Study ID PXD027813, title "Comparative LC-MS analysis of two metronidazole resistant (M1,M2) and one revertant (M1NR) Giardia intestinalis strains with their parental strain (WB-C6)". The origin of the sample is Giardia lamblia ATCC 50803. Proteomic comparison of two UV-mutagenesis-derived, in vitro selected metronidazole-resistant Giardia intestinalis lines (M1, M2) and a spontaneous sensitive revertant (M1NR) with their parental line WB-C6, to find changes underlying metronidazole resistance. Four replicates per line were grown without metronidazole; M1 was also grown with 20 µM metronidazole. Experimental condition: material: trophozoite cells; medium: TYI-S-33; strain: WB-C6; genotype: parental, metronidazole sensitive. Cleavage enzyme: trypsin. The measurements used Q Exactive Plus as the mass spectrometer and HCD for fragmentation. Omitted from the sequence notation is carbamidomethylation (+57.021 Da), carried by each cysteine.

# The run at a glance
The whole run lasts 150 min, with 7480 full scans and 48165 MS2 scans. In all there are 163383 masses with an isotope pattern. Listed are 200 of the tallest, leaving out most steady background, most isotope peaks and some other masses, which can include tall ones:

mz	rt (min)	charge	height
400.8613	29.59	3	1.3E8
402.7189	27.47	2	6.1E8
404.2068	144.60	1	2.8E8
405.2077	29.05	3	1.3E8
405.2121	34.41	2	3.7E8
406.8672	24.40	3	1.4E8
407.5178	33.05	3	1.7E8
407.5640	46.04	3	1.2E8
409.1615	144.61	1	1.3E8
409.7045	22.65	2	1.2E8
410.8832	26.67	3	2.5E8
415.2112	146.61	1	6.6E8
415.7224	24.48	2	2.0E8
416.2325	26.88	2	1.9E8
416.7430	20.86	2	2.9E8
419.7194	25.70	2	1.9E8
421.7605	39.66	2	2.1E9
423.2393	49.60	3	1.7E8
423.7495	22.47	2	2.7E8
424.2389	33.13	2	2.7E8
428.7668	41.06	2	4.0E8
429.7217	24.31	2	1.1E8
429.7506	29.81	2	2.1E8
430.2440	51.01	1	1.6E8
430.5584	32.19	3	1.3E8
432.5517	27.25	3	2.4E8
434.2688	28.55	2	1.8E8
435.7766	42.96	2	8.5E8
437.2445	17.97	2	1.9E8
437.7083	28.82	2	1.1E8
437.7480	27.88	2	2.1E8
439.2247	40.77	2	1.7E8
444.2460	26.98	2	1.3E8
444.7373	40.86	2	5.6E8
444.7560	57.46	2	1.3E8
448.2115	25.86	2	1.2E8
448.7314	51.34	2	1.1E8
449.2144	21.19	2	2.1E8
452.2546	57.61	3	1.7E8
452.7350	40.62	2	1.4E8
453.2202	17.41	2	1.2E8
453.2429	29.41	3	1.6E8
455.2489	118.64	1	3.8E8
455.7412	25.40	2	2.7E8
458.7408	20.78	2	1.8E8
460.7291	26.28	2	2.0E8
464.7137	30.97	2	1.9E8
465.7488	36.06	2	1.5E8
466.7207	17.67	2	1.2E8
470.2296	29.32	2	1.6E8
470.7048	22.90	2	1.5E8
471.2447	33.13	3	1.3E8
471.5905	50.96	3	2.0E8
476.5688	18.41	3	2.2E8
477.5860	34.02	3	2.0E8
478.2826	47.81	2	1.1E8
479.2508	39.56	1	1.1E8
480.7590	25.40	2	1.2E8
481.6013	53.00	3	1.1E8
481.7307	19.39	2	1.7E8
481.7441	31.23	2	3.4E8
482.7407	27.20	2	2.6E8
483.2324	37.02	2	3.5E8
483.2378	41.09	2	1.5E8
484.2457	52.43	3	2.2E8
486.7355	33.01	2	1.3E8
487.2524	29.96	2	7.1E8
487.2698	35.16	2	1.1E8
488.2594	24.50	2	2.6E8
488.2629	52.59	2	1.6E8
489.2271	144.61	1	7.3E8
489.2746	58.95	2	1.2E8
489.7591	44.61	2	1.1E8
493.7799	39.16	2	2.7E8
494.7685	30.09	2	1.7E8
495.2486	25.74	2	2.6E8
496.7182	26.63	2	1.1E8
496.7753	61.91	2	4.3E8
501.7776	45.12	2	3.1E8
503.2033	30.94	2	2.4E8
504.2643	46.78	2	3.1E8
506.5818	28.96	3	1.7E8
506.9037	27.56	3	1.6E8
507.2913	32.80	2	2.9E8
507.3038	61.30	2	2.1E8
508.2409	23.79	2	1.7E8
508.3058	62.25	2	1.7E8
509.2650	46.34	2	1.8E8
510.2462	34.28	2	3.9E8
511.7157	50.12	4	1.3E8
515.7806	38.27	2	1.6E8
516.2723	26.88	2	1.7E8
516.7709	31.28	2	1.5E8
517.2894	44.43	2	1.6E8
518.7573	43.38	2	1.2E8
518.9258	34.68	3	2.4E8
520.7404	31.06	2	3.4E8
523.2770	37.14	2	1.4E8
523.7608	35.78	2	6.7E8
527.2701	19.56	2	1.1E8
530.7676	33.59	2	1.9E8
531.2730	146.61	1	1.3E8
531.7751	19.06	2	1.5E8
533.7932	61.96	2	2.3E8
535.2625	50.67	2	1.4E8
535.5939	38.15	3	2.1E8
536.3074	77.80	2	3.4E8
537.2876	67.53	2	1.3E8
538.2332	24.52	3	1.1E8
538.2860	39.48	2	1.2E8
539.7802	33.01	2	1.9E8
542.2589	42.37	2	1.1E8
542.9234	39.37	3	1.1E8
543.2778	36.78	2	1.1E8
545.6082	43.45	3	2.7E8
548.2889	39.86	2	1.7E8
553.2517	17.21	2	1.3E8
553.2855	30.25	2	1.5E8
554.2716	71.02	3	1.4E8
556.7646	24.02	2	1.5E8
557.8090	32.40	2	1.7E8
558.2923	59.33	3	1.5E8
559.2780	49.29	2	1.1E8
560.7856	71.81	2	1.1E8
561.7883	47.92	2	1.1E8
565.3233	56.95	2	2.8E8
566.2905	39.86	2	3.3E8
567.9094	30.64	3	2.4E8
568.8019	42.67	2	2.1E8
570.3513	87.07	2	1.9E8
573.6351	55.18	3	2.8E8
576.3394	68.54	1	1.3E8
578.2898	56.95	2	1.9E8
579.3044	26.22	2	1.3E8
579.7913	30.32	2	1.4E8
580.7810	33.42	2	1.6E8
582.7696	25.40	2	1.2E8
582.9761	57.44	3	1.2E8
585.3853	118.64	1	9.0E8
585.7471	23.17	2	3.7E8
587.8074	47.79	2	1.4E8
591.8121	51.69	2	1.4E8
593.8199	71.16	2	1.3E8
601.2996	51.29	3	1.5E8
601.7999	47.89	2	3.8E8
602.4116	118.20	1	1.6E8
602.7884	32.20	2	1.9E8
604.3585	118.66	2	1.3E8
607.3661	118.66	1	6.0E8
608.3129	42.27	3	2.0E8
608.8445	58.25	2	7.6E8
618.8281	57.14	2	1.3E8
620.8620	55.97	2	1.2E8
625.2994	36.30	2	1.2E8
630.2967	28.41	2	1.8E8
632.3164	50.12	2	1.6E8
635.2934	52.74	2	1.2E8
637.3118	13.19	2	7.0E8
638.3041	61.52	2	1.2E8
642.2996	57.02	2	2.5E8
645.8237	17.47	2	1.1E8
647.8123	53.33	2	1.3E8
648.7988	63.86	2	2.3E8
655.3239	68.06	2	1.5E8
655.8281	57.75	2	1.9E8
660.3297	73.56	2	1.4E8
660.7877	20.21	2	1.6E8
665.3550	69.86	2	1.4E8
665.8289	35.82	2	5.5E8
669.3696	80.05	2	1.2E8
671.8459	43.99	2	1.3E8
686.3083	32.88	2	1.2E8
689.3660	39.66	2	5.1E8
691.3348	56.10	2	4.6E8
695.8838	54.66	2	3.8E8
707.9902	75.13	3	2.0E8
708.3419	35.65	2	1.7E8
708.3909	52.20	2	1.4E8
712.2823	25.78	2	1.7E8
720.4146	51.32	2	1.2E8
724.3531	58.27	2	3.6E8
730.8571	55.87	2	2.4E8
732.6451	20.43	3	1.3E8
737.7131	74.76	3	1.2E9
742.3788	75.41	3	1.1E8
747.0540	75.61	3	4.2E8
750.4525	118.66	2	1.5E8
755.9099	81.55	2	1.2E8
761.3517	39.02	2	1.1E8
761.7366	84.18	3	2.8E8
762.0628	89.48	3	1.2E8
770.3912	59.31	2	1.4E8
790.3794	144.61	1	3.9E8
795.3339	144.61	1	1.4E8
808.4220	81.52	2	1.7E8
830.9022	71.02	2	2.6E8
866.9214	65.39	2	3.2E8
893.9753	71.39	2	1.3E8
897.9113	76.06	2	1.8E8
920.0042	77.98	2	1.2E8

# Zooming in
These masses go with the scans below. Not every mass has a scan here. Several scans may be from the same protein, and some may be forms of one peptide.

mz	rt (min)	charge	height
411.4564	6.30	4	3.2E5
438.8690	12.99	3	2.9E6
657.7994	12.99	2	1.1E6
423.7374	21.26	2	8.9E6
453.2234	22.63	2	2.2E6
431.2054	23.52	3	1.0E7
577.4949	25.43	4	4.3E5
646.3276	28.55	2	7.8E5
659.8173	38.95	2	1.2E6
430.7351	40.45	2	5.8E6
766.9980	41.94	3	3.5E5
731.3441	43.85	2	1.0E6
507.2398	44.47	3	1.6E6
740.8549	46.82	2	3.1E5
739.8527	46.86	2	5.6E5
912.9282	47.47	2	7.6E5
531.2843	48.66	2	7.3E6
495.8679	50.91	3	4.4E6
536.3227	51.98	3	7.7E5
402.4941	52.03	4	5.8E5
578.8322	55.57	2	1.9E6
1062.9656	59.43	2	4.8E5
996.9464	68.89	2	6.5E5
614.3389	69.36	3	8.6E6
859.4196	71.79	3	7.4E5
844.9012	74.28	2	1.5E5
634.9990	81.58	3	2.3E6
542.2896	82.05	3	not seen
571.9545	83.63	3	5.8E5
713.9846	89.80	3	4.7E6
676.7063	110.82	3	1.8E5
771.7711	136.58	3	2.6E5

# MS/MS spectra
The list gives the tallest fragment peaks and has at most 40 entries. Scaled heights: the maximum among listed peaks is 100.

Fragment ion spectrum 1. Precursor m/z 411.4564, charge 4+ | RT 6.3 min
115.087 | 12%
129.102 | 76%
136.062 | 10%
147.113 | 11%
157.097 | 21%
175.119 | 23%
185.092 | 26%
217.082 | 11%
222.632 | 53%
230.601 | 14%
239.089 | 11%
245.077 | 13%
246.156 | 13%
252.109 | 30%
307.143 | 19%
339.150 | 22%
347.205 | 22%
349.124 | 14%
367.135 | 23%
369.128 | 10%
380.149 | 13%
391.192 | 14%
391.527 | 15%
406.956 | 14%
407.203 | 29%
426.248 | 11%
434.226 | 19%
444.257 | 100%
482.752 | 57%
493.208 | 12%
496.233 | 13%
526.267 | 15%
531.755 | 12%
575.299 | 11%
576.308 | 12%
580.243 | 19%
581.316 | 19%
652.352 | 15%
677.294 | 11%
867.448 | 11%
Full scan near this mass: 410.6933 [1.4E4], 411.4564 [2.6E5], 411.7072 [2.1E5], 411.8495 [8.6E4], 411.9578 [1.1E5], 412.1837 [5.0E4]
Peak annotations:
157.097: internal PS-CO
175.119: y1
185.092: internal PS
222.632: y4^2+
246.156: y2
252.109: b2
347.205: y3
349.124: b3-H2O
367.135: b3
406.956: parent-H2O^4+
407.203: parent-NH3^4+
426.248: y4-H2O
434.226: y8^2+
444.257: y4
482.752: y9^2+
496.233: b9^2+
526.267: y10^2+
531.755: b10^2+
581.316: y5
652.352: y6
867.448: y8
Best candidate: HNDKPSPSQAHPTAR
Posterior probability: 99%
Alternative assignments: none
Protein: Ankyrin repeat protein 1 (GL50803_00101168, A8BA58)

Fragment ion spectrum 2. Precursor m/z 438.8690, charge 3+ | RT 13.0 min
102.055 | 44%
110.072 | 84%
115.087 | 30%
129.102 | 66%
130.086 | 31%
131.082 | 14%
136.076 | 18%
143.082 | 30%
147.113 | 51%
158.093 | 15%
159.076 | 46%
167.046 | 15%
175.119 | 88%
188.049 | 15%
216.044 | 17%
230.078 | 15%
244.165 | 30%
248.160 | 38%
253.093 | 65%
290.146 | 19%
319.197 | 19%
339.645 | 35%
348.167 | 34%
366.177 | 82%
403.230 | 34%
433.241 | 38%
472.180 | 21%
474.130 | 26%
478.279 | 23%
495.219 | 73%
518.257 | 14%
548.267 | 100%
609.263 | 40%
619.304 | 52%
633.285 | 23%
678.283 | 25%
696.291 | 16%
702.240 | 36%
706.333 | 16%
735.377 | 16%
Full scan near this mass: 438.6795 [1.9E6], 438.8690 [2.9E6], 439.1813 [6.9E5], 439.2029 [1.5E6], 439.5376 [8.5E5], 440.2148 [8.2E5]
Peak annotations:
102.055: imm E
110.072: imm H
129.102: y1-H2O
130.086: y1-NH3
131.082: internal SA-CO
147.113: y1
159.076: internal SA
230.078: internal DN
248.160: y2
253.093: b2
319.197: y3
339.645: b6-H2O^2+
348.167: b3-H2O
366.177: b3
433.241: y4
495.219: b4
548.267: y5
609.263: b5
619.304: y6
678.283: b6-H2O
696.291: b6
706.333: y7
Best candidate: HDIENSADNATK
Posterior probability: 99%
Alternative assignments: none
Protein: Ankyrin repeat protein 1 (GL50803_00101168, A8BA58)

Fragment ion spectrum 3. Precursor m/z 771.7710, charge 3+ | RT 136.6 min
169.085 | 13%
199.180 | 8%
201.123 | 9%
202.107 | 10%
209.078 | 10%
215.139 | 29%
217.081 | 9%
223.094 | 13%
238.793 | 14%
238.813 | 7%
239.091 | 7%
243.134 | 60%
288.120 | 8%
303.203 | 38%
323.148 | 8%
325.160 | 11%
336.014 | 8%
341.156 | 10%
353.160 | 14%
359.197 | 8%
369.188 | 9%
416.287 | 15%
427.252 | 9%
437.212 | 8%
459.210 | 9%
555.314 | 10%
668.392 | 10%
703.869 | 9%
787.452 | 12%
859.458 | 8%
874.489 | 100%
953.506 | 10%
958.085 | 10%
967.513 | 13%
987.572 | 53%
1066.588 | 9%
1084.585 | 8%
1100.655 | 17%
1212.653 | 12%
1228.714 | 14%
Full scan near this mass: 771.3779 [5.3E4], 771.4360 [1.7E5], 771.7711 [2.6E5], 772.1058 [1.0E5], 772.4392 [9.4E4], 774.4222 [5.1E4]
Peak annotations:
201.123: internal TV
215.139: a2
217.081: internal TD
243.134: b2
303.203: y3
416.287: y4
427.252: b4
459.210: internal LSEE
555.314: b5
668.392: b6
787.452: y7
874.489: y8
967.513: b9-H2O
987.572: y9
1084.585: b10
1100.655: y10
1212.653: b11
1228.714: y11
Best candidate: LEIAQLTDTVQLLSEELIGVK as its M+1 isotope
Posterior probability: 99%
Alternative assignments: none
Protein: Ankyrin repeat protein 1 (GL50803_0017288, A0A644F926)

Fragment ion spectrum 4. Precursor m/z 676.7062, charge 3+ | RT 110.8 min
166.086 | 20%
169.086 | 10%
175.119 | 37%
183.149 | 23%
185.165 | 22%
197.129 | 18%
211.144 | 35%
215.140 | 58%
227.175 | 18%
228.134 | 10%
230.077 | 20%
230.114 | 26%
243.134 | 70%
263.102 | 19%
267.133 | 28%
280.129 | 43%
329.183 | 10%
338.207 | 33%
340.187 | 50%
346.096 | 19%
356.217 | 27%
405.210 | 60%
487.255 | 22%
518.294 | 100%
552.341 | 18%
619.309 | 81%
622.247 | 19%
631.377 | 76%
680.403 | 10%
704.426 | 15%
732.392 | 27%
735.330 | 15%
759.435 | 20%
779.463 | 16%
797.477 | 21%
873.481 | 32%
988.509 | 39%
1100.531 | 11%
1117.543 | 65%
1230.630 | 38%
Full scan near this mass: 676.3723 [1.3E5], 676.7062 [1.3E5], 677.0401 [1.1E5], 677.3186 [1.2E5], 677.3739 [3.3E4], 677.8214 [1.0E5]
Peak annotations:
175.119: y1
215.140: a2
227.175: internal LL
228.134: internal QV
230.077: internal DN
230.114: internal TQ
243.134: b2
329.183: internal TQV
338.207: b3-H2O
356.217: b3
405.210: y3
518.294: y4
552.341: b5-H2O
631.377: y5
680.403: b6-H2O
759.435: y6
779.463: b7-H2O
797.477: b7
873.481: y7
988.509: y8
1100.531: y9-NH3
1117.543: y9
1230.630: y10
Best candidate: ELLLTQVIEDNQLLTER as its M+1 isotope
Posterior probability: 99%
Alternative assignments: none
Protein: Ankyrin repeat protein 1 (GL50803_0017288, A0A644F926)

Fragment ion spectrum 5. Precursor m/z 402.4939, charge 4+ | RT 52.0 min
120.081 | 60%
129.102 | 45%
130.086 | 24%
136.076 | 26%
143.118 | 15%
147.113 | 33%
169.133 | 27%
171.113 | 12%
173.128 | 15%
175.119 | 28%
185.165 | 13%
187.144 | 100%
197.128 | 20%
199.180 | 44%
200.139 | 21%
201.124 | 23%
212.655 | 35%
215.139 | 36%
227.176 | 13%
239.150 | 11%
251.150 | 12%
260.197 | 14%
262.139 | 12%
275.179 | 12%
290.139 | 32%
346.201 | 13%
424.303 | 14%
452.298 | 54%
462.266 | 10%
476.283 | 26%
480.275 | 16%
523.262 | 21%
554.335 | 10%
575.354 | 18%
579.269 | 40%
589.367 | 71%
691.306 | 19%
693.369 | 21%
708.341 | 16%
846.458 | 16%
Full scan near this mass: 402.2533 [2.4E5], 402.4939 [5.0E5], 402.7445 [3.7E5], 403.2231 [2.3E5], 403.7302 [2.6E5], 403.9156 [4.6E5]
Peak annotations:
120.081: b2-NH3^2+
129.102: y1-H2O
130.086: y1-NH3
147.113: y1
239.150: b2-NH3
262.139: y2
275.179: b5^2+
424.303: a4
452.298: b4
480.275: y8^2+
846.458: y7
Best candidate: VRPVPVIDKDLIDK
Posterior probability: 90%
Alternative assignments: none
Protein: RNA polymerase II subunit Rpb5a (GL50803_00137609, E2RU58)

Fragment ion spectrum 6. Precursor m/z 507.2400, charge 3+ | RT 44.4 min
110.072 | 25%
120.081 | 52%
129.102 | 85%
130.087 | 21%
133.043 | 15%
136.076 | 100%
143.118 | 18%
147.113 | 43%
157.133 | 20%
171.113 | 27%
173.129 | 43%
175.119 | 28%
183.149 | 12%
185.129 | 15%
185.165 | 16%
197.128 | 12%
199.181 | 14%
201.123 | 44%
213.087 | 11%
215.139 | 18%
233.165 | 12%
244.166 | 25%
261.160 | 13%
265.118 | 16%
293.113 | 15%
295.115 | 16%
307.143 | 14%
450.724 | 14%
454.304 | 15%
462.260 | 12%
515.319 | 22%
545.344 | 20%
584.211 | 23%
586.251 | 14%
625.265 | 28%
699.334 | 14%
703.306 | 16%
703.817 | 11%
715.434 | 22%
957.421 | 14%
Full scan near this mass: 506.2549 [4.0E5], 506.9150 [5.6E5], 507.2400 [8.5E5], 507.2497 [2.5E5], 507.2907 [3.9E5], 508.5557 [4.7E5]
Peak annotations:
110.072: imm H
133.043: imm C(cam)
136.076: imm Y
143.118: a2
171.113: b2
175.119: y1
586.251: y4
625.265: y9^2+
699.334: y5
703.306: y11^2+
957.421: y7
Best candidate: IGVYEEELNHCR as its M+1 isotope
Posterior probability: 99%
Alternative assignments: none
Protein: Ankyrin repeat protein 1 (GL50803_0017288, A0A644F926)

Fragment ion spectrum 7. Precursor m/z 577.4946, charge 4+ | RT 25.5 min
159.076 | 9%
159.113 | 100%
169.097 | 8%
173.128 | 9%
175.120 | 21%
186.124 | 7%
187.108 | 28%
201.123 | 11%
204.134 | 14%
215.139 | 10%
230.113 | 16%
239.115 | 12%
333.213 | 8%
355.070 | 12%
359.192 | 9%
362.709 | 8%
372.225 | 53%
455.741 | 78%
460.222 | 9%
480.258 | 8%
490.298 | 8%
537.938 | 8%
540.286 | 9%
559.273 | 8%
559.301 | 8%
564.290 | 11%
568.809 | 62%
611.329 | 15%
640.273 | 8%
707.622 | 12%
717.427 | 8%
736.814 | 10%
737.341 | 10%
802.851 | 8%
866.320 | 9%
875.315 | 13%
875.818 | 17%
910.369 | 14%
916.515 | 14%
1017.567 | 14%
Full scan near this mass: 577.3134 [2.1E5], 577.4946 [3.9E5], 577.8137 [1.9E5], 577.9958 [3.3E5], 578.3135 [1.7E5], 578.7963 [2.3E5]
Peak annotations:
159.113: a2
169.097: b2-H2O
186.124: y2-H2O
187.108: b2
204.134: y2
372.225: y4
460.222: y9^2+
640.273: y18^3+
707.622: y20^3+
736.814: y14^2+
910.369: y17^2+
Best candidate: SVSDVSEMHEDGDHGHTDPAGK
Posterior probability: 90%
Alternative assignments: none
Protein: Ankyrin repeat protein 1 (GL50803_0017288, A0A644F926)

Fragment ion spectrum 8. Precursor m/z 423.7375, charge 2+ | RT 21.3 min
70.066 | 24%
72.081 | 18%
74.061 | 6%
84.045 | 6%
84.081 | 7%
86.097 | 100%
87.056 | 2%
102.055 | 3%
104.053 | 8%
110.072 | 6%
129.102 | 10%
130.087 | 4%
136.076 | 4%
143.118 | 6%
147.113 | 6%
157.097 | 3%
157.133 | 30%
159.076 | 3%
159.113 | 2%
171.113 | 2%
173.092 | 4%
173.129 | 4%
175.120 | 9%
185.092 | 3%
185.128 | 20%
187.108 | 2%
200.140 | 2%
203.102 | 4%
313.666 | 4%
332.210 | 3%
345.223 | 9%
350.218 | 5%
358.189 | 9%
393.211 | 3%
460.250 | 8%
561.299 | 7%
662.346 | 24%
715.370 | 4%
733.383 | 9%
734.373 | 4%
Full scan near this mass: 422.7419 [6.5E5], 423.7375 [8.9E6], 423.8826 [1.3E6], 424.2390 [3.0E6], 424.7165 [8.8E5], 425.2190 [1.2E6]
Peak annotations:
72.081: imm V
74.061: imm T
86.097: imm L/I
143.118: internal VA-CO
157.133: a2
171.113: internal VA
173.092: internal AT
175.120: y1
185.092: internal TT-H2O
185.128: b2
203.102: internal TT
345.223: y3
358.189: y7-H2O^2+
460.250: y4
561.299: y5
662.346: y6
715.370: y7-H2O
733.383: y7
Best candidate: LATTDVAR
Posterior probability: 99%
Alternative assignments: none
Protein: non-specific serine/threonine protein kinase (GL50803_0016279, A8BEQ0)

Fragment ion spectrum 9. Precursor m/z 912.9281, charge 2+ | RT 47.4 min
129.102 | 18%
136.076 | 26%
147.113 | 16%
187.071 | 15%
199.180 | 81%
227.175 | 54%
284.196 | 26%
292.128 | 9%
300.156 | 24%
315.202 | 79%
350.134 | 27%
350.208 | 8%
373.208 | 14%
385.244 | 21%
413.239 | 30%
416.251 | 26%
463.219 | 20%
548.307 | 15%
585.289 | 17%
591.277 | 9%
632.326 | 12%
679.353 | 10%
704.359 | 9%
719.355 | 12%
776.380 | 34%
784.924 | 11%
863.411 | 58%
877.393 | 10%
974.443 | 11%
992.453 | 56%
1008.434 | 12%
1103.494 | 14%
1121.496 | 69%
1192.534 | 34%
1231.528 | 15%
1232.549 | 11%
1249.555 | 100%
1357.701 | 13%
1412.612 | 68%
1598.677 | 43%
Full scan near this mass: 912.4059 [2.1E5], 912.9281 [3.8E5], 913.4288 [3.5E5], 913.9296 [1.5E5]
Peak annotations:
129.102: y1-H2O
136.076: imm Y
147.113: y1
187.071: internal GE
199.180: a2
227.175: b2
284.196: b3
292.128: internal YGA
300.156: internal LGE
315.202: y3
350.134: internal GEY
385.244: a4
413.239: b4
416.251: y4
463.219: internal LGEY
632.326: y6
704.359: b7
719.355: y7
776.380: y8
863.411: y9
974.443: y10-H2O
992.453: y10
1103.494: y11-H2O
1121.496: y11
1192.534: y12
1249.555: y13
1412.612: y14
1598.677: y16
Best candidate: LLGEYGAEESGSSETPAK
Posterior probability: 99%
Alternative assignments: none
Protein: DNA-directed RNA polymerases I, II, and III subunit RPABC5 (GL50803_0014413, A0A644F4E8)

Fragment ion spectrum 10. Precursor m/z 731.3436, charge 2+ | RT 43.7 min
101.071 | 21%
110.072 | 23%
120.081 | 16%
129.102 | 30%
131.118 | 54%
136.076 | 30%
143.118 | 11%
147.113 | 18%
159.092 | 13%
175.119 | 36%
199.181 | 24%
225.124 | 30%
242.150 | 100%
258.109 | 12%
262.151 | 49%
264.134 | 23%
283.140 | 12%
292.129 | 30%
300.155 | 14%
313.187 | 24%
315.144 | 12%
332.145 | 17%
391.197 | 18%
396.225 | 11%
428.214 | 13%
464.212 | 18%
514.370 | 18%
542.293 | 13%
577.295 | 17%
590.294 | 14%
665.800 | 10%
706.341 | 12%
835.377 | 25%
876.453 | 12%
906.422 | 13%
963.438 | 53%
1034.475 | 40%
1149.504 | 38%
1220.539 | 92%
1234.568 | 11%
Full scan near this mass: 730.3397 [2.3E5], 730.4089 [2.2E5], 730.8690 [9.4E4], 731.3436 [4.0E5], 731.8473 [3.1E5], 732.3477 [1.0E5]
Peak annotations:
101.071: imm Q
175.119: y1
225.124: b2-NH3
242.150: b2
258.109: internal ADA
262.151: y2
313.187: b3
428.214: b4
464.212: y4
577.295: y5
665.800: y13-H2O^2+
706.341: y6
835.377: y7
906.422: y8
963.438: y9
1034.475: y10
1149.504: y11
1220.539: y12
Best candidate: LQADAGAEELSDSR
Posterior probability: 99%
Alternative assignments: none
Protein: Ankyrin repeat protein 1 (GL50803_00101168, A8BA58)

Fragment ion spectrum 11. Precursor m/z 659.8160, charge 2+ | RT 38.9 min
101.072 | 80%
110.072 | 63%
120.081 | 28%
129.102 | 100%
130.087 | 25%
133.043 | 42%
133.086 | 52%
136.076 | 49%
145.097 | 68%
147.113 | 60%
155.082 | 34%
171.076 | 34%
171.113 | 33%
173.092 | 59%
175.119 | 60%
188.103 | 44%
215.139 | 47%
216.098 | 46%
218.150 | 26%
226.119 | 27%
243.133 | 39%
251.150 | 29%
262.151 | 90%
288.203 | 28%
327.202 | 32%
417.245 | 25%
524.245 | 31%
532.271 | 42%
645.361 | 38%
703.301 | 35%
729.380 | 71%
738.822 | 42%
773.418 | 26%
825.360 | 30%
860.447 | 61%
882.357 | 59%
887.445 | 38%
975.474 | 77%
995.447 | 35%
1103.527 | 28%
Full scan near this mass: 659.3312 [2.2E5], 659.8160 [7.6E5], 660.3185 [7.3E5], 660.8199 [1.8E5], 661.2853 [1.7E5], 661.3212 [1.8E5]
Peak annotations:
101.072: imm Q
175.119: y1
188.103: a2
216.098: b2
288.203: y2
417.245: y3
532.271: y4
645.361: y5
773.418: y6
860.447: y7
975.474: y8
1103.527: y9
Best candidate: NTQDSQIDELR
Posterior probability: 99%
Alternative assignments: none
Protein: Ankyrin repeat protein 1 (GL50803_0017288, A0A644F926)

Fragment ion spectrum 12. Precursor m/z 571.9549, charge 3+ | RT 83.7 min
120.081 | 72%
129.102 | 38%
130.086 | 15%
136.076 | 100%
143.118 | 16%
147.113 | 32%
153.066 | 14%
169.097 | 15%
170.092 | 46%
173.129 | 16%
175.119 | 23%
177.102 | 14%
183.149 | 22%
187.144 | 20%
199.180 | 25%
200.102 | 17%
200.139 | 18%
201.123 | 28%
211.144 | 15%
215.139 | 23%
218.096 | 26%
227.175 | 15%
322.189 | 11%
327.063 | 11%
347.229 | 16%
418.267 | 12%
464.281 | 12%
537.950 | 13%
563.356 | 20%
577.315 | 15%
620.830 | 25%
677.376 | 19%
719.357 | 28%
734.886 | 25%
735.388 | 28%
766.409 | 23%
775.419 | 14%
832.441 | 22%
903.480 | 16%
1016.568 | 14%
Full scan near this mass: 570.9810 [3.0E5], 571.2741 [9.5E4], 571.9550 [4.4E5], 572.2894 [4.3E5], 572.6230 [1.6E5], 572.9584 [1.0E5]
Peak annotations:
129.102: y1-H2O
130.086: y1-NH3
147.113: y1
201.123: y4-NH3^2+
218.096: a2
347.229: y3
418.267: y4
577.315: y10^2+
620.830: y11^2+
677.376: y12^2+
734.886: y13^2+
735.388: y13^2+ M+1
775.419: y7
903.480: y8
1016.568: y9
Best candidate: NMDISHLQEEVASLK
Posterior probability: 99%
Alternative assignments: none
Protein: Ankyrin repeat protein 1 (GL50803_0017288, A0A644F926)

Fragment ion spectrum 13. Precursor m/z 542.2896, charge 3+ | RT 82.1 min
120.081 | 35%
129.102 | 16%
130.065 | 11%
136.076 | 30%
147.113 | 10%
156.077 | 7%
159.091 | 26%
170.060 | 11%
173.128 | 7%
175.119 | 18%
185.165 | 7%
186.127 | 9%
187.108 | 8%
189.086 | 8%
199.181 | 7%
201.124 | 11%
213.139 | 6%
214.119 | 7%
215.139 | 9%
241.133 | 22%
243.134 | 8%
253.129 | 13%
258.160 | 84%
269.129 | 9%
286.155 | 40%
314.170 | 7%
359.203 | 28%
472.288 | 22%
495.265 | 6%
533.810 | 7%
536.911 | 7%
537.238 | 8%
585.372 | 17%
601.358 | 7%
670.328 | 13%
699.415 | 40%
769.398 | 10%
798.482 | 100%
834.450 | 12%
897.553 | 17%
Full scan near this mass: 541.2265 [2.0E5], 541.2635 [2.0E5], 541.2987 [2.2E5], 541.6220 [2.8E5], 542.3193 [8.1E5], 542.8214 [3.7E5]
Peak annotations:
175.119: y1
286.155: y3-NH3
670.328: b7
769.398: y7
Best candidate: GDVGVIEALVTEHAGR as its M+2 isotope
Posterior probability: 55%
Alternative assignments: anything else [45%]
Protein: Ankyrin repeat protein 1 (GL50803_00101168, A8BA58), if the peptide is right

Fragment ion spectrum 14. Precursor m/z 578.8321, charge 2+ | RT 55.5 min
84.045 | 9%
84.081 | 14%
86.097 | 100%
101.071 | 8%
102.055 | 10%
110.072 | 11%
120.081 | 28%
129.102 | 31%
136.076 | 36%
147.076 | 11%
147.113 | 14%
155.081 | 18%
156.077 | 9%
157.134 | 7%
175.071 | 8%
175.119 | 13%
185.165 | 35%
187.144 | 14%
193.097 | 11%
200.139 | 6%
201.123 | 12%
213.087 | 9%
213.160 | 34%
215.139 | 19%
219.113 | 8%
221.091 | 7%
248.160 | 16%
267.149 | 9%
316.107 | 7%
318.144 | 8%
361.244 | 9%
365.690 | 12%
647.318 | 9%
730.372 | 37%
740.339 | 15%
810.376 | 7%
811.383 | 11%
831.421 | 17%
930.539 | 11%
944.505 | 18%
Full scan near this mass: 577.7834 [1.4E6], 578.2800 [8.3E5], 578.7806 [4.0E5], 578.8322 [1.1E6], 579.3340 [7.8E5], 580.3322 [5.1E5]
Peak annotations:
84.045: imm E-H2O
86.097: imm L/I
102.055: imm E
175.119: y1
185.165: a2
213.160: b2
365.690: y6^2+
730.372: y6
831.421: y7
944.505: y8
Best candidate: VLLTPEESIR
Posterior probability: 90%
Alternative assignments: none
Protein: Queuine tRNA-ribosyltransferase catalytic subunit 1 (GL50803_0095064, A8BW19)

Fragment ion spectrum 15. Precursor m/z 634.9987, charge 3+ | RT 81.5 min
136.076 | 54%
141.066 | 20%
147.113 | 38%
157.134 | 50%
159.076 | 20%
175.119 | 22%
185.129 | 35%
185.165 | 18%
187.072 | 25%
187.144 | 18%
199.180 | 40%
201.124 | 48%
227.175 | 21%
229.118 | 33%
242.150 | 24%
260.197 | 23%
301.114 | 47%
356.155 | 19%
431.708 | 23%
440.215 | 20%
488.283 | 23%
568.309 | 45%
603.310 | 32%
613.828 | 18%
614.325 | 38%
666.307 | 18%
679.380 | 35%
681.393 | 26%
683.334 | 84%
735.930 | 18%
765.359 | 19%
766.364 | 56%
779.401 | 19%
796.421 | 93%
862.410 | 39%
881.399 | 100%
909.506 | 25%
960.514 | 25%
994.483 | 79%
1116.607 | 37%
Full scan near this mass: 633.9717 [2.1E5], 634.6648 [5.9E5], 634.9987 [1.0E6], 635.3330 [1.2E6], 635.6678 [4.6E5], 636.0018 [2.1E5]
Peak annotations:
136.076: imm Y
147.113: y1
199.180: internal IL-CO
201.124: a2
227.175: internal IL
229.118: b2
260.197: y2
440.215: internal PDNI
488.283: y4
603.310: y5
666.307: b6-NH3
683.334: b6
779.401: b7-NH3
796.421: b7
881.399: y7
909.506: b8
994.483: y8
Best candidate: DIKPDNILLDYDNNIK
Posterior probability: 99%
Alternative assignments: none
Protein: non-specific serine/threonine protein kinase (GL50803_0016279, A8BEQ0)

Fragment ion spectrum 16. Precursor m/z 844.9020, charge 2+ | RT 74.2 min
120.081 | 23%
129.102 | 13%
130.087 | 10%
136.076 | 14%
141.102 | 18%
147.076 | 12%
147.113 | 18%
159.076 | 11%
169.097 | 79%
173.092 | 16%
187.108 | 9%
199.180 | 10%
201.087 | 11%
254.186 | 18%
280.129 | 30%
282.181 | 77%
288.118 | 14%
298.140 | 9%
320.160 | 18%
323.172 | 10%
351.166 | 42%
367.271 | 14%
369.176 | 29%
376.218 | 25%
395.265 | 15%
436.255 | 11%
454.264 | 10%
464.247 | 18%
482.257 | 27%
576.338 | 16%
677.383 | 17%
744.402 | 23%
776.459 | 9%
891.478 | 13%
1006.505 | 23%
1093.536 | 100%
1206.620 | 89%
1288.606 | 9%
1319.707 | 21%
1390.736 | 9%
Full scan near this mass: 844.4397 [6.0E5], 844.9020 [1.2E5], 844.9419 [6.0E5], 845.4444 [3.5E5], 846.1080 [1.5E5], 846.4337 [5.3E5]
Peak annotations:
129.102: y1-H2O
130.087: y1-NH3
147.113: y1
159.076: b2
288.118: b3
1288.606: y11
Best candidate: SAEISCLHEALEAMK
Posterior probability: 90%
Alternative assignments: none
Protein: Ankyrin repeat protein 1 (GL50803_00101168, A8BA58)

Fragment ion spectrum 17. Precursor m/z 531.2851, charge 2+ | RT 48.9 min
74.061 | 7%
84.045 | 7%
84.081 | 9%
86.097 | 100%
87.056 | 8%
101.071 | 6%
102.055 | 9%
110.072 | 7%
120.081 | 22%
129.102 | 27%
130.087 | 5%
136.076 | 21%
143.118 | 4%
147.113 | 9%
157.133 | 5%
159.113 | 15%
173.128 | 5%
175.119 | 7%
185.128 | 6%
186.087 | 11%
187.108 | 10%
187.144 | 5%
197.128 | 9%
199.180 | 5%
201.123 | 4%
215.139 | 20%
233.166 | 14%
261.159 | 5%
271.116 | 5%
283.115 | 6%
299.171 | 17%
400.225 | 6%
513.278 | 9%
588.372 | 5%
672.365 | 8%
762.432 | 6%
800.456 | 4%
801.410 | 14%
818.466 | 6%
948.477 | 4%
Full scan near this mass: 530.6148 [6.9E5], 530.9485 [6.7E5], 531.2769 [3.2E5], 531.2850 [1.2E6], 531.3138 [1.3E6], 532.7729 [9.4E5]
Peak annotations:
74.061: imm T
84.045: imm Q-NH3
84.081: imm K-NH3
86.097: imm L/I
87.056: imm N
101.071: imm Q
120.081: imm F
129.102: y1-H2O
130.087: y1-NH3
147.113: y1
233.166: a2
261.159: b2
801.410: y7
948.477: y8
Best candidate: LFPNTDVQK
Posterior probability: 55%
Alternative assignments: anything else [45%]
Protein: non-specific serine/threonine protein kinase (GL50803_0016279, A8BEQ0), if the peptide is right

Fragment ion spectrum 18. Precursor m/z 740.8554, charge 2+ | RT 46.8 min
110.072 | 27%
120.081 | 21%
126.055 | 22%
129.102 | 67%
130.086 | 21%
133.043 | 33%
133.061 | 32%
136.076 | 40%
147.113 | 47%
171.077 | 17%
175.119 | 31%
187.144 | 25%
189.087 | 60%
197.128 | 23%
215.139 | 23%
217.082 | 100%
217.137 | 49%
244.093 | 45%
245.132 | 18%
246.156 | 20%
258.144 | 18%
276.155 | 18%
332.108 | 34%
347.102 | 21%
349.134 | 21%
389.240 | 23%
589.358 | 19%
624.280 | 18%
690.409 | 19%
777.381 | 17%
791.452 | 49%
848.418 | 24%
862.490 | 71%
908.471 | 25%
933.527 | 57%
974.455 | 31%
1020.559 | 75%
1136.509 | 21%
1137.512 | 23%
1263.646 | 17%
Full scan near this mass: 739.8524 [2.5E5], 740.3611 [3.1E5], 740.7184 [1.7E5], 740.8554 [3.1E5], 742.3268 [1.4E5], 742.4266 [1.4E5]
Peak annotations:
129.102: y1-H2O
130.086: y1-NH3
133.043: imm C(cam)
147.113: y1
187.144: a2
197.128: b2-H2O
215.139: b2
777.381: y6
848.418: y7
1136.509: y9
1137.512: y9 M+1
Best candidate: LTQCQAELEQMK as its M+2 isotope
Posterior probability: 90%
Alternative assignments: none
Protein: Ankyrin repeat protein 1 (GL50803_0017288, A0A644F926)

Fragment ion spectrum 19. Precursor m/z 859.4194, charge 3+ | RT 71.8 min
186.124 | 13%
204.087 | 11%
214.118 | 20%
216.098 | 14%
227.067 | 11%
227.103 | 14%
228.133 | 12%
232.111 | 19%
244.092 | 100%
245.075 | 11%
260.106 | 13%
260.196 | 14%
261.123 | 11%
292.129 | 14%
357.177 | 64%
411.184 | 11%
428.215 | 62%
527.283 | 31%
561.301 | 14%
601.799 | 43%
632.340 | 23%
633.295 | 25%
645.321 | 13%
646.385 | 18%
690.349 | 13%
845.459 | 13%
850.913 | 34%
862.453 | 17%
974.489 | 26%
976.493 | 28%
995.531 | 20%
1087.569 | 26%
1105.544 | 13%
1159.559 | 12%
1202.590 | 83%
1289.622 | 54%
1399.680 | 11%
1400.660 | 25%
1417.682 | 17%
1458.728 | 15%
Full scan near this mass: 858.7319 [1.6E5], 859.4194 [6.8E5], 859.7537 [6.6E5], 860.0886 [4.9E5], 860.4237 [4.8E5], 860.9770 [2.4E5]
Peak annotations:
186.124: internal NV-CO
214.118: internal NV
216.098: a2
227.067: b2-NH3
227.103: internal PE
228.133: internal VQ
244.092: b2
260.196: y2
292.129: internal YQ
357.177: b3
411.184: b4-NH3
428.215: b4
527.283: b5
601.799: y11^2+
645.321: y12^2+
646.385: y6
690.349: b6
862.453: y8
976.493: y9
1105.544: y10
1202.590: y11
1289.622: y12
1399.680: y13-H2O
1400.660: y13-NH3
1417.682: y13
Best candidate: DQLAVYQQNVQSPENSETADVIK
Posterior probability: 99%
Alternative assignments: none
Protein: Ankyrin repeat protein 1 (GL50803_00101168, A8BA58)

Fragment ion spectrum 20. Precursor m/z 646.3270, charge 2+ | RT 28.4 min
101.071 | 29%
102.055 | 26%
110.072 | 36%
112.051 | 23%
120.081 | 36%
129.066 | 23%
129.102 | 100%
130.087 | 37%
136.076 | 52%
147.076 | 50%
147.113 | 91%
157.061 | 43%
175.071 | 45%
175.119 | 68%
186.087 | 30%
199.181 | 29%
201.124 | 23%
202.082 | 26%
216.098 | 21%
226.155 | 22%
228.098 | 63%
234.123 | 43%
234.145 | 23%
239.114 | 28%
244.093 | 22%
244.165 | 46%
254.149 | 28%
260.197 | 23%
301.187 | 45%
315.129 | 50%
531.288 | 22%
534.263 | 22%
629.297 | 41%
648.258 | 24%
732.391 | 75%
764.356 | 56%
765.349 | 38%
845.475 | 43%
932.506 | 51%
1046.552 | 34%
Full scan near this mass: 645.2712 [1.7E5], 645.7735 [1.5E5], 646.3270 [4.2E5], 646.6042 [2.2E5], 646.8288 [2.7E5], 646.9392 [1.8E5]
Peak annotations:
101.071: imm Q
102.055: imm E
129.102: y1-H2O
130.087: y1-NH3
147.076: a2
147.113: y1
157.061: b2-H2O
175.071: b2
228.098: b3-H2O
260.197: y2
732.391: y6
845.475: y7
932.506: y8
1046.552: y9
Best candidate: SSANSLNQETIK
Posterior probability: 99%
Alternative assignments: none
Protein: RNA polymerase II subunit Rpb5a (GL50803_00137609, E2RU58)

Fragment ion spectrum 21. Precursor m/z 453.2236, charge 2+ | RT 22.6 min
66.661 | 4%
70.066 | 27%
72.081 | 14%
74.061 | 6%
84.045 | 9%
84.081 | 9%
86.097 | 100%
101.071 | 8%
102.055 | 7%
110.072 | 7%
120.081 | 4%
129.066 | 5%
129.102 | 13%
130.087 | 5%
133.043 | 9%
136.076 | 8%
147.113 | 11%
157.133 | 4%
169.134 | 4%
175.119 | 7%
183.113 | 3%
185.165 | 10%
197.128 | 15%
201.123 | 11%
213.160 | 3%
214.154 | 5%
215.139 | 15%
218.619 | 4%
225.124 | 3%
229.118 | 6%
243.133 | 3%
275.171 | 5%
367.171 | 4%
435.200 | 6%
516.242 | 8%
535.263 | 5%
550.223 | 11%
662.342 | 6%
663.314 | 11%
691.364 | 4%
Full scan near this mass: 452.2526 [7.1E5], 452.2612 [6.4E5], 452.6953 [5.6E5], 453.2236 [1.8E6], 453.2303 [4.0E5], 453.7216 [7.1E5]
Peak annotations:
84.045: imm E-H2O
84.081: imm K-NH3
86.097: imm L/I
101.071: imm Q
102.055: a1
129.102: y1-H2O
130.087: y1-NH3
133.043: imm C(cam)
147.113: y1
201.123: internal LD-CO
215.139: a2
225.124: b2-H2O
229.118: internal LD
243.133: b2
275.171: y2
435.200: y3
550.223: y4
663.314: y5
Best candidate: EILDCQK
Posterior probability: 99%
Alternative assignments: none
Protein: Ankyrin repeat protein 1 (GL50803_00101168, A8BA58)

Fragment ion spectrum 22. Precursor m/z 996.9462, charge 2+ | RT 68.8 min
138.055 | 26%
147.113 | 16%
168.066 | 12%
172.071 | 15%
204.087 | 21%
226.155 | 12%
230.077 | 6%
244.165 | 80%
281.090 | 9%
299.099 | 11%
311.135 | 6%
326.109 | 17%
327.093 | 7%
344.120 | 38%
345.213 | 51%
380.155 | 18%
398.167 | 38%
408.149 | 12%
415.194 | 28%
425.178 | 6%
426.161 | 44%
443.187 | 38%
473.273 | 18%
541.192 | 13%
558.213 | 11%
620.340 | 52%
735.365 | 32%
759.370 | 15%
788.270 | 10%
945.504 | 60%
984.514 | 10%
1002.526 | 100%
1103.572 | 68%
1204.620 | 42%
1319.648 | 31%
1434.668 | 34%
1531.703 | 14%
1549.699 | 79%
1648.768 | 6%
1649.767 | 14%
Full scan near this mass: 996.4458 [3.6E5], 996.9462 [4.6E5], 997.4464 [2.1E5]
Peak annotations:
147.113: y1
172.071: internal GN
226.155: y2-H2O
230.077: b3
244.165: y2
326.109: b4-H2O
327.093: b4-NH3
344.120: b4
345.213: y3
415.194: a5
425.178: b5-H2O
426.161: b5-NH3
443.187: b5
473.273: y4
541.192: b6-NH3
558.213: b6
620.340: y5
735.365: y6
788.270: b8
945.504: y8
984.514: y9-H2O
1002.526: y9
1103.572: y10
1204.620: y11
1319.648: y12
1434.668: y13
1531.703: y14-H2O
1549.699: y14
1648.768: y15
1649.767: y15 M+1
Best candidate: GDGNVDDDTTGPLDFQTPK as its M+1 isotope
Posterior probability: 99%
Alternative assignments: none
Protein: Ankyrin repeat protein 1 (GL50803_00101168, A8BA58)

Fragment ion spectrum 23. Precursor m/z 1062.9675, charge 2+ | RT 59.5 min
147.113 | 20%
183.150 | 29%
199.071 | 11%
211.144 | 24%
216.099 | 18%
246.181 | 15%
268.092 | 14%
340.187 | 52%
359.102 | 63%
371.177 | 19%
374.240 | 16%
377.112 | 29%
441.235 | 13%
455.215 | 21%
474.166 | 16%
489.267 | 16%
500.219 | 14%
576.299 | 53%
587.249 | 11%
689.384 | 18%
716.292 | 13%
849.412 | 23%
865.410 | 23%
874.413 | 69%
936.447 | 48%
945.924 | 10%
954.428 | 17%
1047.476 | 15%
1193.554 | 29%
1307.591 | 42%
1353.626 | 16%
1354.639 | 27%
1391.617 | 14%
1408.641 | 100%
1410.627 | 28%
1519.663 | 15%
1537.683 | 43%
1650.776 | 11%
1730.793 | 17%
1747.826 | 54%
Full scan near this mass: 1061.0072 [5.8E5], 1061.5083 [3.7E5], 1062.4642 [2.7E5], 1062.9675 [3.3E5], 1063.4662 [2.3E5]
Peak annotations:
147.113: y1
183.150: internal PL-CO
199.071: b2-H2O
211.144: internal PL
216.099: internal TN
246.181: y2
340.187: internal PLE
359.102: b3-H2O
371.177: internal CPL
374.240: y3
377.112: b3
441.235: internal PLET
474.166: b4
489.267: y4
500.219: internal CPLE
576.299: y5
587.249: b5
689.384: y6
716.292: b6
849.412: y7
865.410: y15-H2O^2+
874.413: y15^2+
936.447: y8
945.924: y16-NH3^2+
954.428: y16^2+
1047.476: y9-NH3
1193.554: y10
1307.591: y11
1391.617: y12-NH3
1408.641: y12
1519.663: y13-H2O
1537.683: y13
1650.776: y14
1730.793: y15-NH3
1747.826: y15
Best candidate: DTCPLETNEQSCLSDQVK as its M+1 isotope
Posterior probability: 99%
Alternative assignments: none
Protein: Ankyrin repeat protein 1 (GL50803_00101168, A8BA58)

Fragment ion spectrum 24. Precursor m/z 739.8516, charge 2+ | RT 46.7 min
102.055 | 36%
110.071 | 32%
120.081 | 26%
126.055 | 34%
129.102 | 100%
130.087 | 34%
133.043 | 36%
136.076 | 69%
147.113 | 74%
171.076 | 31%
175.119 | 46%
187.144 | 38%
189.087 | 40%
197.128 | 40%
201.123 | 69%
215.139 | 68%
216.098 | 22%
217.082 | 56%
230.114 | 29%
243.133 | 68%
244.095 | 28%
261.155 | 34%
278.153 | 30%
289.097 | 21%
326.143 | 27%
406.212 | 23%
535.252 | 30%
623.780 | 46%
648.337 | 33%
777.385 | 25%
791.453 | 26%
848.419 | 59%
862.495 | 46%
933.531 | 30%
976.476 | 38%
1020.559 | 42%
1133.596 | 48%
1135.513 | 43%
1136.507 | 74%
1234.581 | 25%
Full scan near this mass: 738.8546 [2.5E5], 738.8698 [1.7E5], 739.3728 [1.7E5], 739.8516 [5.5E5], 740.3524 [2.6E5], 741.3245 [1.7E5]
Peak annotations:
102.055: imm E
129.102: y1-H2O
130.087: y1-NH3
133.043: imm C(cam)
147.113: y1
187.144: a2
197.128: b2-H2O
215.139: b2
278.153: y2
406.212: y3
535.252: y4
623.780: y10-H2O^2+
648.337: y5
777.385: y6
848.419: y7
976.476: y8
1136.507: y9
Best candidate: LTQCQAELEQMK
Posterior probability: 99%
Alternative assignments: none
Protein: Ankyrin repeat protein 1 (GL50803_0017288, A0A644F926)

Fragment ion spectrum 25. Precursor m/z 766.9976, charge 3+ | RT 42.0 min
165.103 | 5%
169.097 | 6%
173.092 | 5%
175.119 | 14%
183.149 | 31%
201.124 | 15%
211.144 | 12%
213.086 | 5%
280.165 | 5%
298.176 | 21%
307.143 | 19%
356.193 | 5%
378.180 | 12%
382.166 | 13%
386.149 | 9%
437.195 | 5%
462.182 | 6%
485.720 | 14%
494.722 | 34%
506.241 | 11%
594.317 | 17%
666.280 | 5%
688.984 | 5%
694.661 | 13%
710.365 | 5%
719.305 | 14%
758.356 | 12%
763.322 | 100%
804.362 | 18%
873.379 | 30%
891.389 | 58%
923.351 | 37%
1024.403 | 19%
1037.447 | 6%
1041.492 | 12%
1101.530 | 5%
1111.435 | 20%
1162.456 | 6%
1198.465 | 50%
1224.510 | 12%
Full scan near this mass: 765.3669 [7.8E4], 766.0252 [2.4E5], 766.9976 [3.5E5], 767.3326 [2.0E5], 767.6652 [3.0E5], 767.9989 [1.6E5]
Peak annotations:
173.092: b2
183.149: internal PI-CO
201.124: internal LS
211.144: internal PI
280.165: internal LSP-H2O
298.176: internal LSP
307.143: y2
378.180: y3
382.166: y6^2+
386.149: internal PCQ
437.195: b8-H2O^2+
462.182: y7^2+
485.720: b9-H2O^2+
494.722: b9^2+
506.241: y4
763.322: y6
804.362: b7
873.379: b8-H2O
891.389: b8
923.351: y7
1024.403: y8
1101.530: b10
1111.435: y9
1198.465: y10
Best candidate: ATCKDDLSPISSTCPCQACK
Posterior probability: 99%
Alternative assignments: none
Protein: Queuine tRNA-ribosyltransferase catalytic subunit 1 (GL50803_0095064, A8BW19)

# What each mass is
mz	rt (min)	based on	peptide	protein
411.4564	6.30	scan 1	HNDKPSPSQAHPTAR	Ankyrin repeat protein 1 (A8BA58)
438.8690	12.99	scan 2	HDIENSADNATK	Ankyrin repeat protein 1 (A8BA58)
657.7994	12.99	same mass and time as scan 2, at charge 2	HDIENSADNATK	Ankyrin repeat protein 1 (A8BA58)
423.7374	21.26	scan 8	LATTDVAR	non-specific serine/threonine protein kinase (A8BEQ0)
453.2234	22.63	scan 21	EILDCQK	Ankyrin repeat protein 1 (A8BA58)
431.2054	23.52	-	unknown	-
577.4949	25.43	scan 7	SVSDVSEMHEDGDHGHTDPAGK	Ankyrin repeat protein 1 (A0A644F926)
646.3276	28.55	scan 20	SSANSLNQETIK	RNA polymerase II subunit Rpb5a (E2RU58)
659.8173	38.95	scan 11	NTQDSQIDELR	Ankyrin repeat protein 1 (A0A644F926)
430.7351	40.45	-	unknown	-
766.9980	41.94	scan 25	ATCKDDLSPISSTCPCQACK	Queuine tRNA-ribosyltransferase catalytic subunit 1 (A8BW19)
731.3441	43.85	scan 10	LQADAGAEELSDSR	Ankyrin repeat protein 1 (A8BA58)
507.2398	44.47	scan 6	IGVYEEELNHCR as its M+1 isotope	Ankyrin repeat protein 1 (A0A644F926)
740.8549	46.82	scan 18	LTQCQAELEQMK as its M+2 isotope	Ankyrin repeat protein 1 (A0A644F926)
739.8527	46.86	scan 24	LTQCQAELEQMK	Ankyrin repeat protein 1 (A0A644F926)
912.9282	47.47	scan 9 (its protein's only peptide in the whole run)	LLGEYGAEESGSSETPAK	DNA-directed RNA polymerases I, II, and III subunit RPABC5 (A0A644F4E8) (rests on one peptide)
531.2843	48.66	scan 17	LFPNTDVQK (uncertain)	non-specific serine/threonine protein kinase (A8BEQ0), if the peptide is right
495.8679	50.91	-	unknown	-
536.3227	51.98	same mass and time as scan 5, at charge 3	VRPVPVIDKDLIDK	RNA polymerase II subunit Rpb5a (E2RU58)
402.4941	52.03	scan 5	VRPVPVIDKDLIDK	RNA polymerase II subunit Rpb5a (E2RU58)
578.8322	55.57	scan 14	VLLTPEESIR	Queuine tRNA-ribosyltransferase catalytic subunit 1 (A8BW19)
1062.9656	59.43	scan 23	DTCPLETNEQSCLSDQVK as its M+1 isotope	Ankyrin repeat protein 1 (A8BA58)
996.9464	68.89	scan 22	GDGNVDDDTTGPLDFQTPK as its M+1 isotope	Ankyrin repeat protein 1 (A8BA58)
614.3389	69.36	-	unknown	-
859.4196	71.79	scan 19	DQLAVYQQNVQSPENSETADVIK	Ankyrin repeat protein 1 (A8BA58)
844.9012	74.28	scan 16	SAEISCLHEALEAMK	Ankyrin repeat protein 1 (A8BA58)
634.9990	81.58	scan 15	DIKPDNILLDYDNNIK	non-specific serine/threonine protein kinase (A8BEQ0)
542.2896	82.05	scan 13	GDVGVIEALVTEHAGR as its M+2 isotope (uncertain)	Ankyrin repeat protein 1 (A8BA58), if the peptide is right
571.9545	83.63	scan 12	NMDISHLQEEVASLK	Ankyrin repeat protein 1 (A0A644F926)
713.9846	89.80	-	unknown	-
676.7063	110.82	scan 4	ELLLTQVIEDNQLLTER as its M+1 isotope	Ankyrin repeat protein 1 (A0A644F926)
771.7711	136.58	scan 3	LEIAQLTDTVQLLSEELIGVK as its M+1 isotope	Ankyrin repeat protein 1 (A0A644F926)

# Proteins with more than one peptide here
- Scans 1, 2, 10, 16, 19, 21, 22 and 23: 8 peptides of Ankyrin repeat protein 1 (GL50803_00101168, A8BA58). These scans cover residues 368-386, 462-475, 562-579, 668-679, 711-725, 740-762, 930-936 and 1073-1087 of its 1121 residues. Scan 13 may belong here too.
- Scans 3, 4, 6, 7, 11, 12, 18 and 24: 7 peptides of Ankyrin repeat protein 1 (GL50803_0017288, A0A644F926). These scans cover residues 236-257, 318-329, 371-385, 569-589, 805-833 and 879-889 of its 1822 residues.
- Scans 5 and 20: 2 peptides of RNA polymerase II subunit Rpb5a (GL50803_00137609, E2RU58). These scans cover residues 71-96 of its 229 residues.
- Scans 8 and 15: 2 peptides of non-specific serine/threonine protein kinase (GL50803_0016279, A8BEQ0). These scans cover residues 182-197 and 500-507 of its 661 residues. Scan 17 may belong here too.
- Scans 14 and 25: 2 peptides of Queuine tRNA-ribosyltransferase catalytic subunit 1 (GL50803_0095064, A8BW19). These scans cover residues 125-134 and 301-320 of its 402 residues.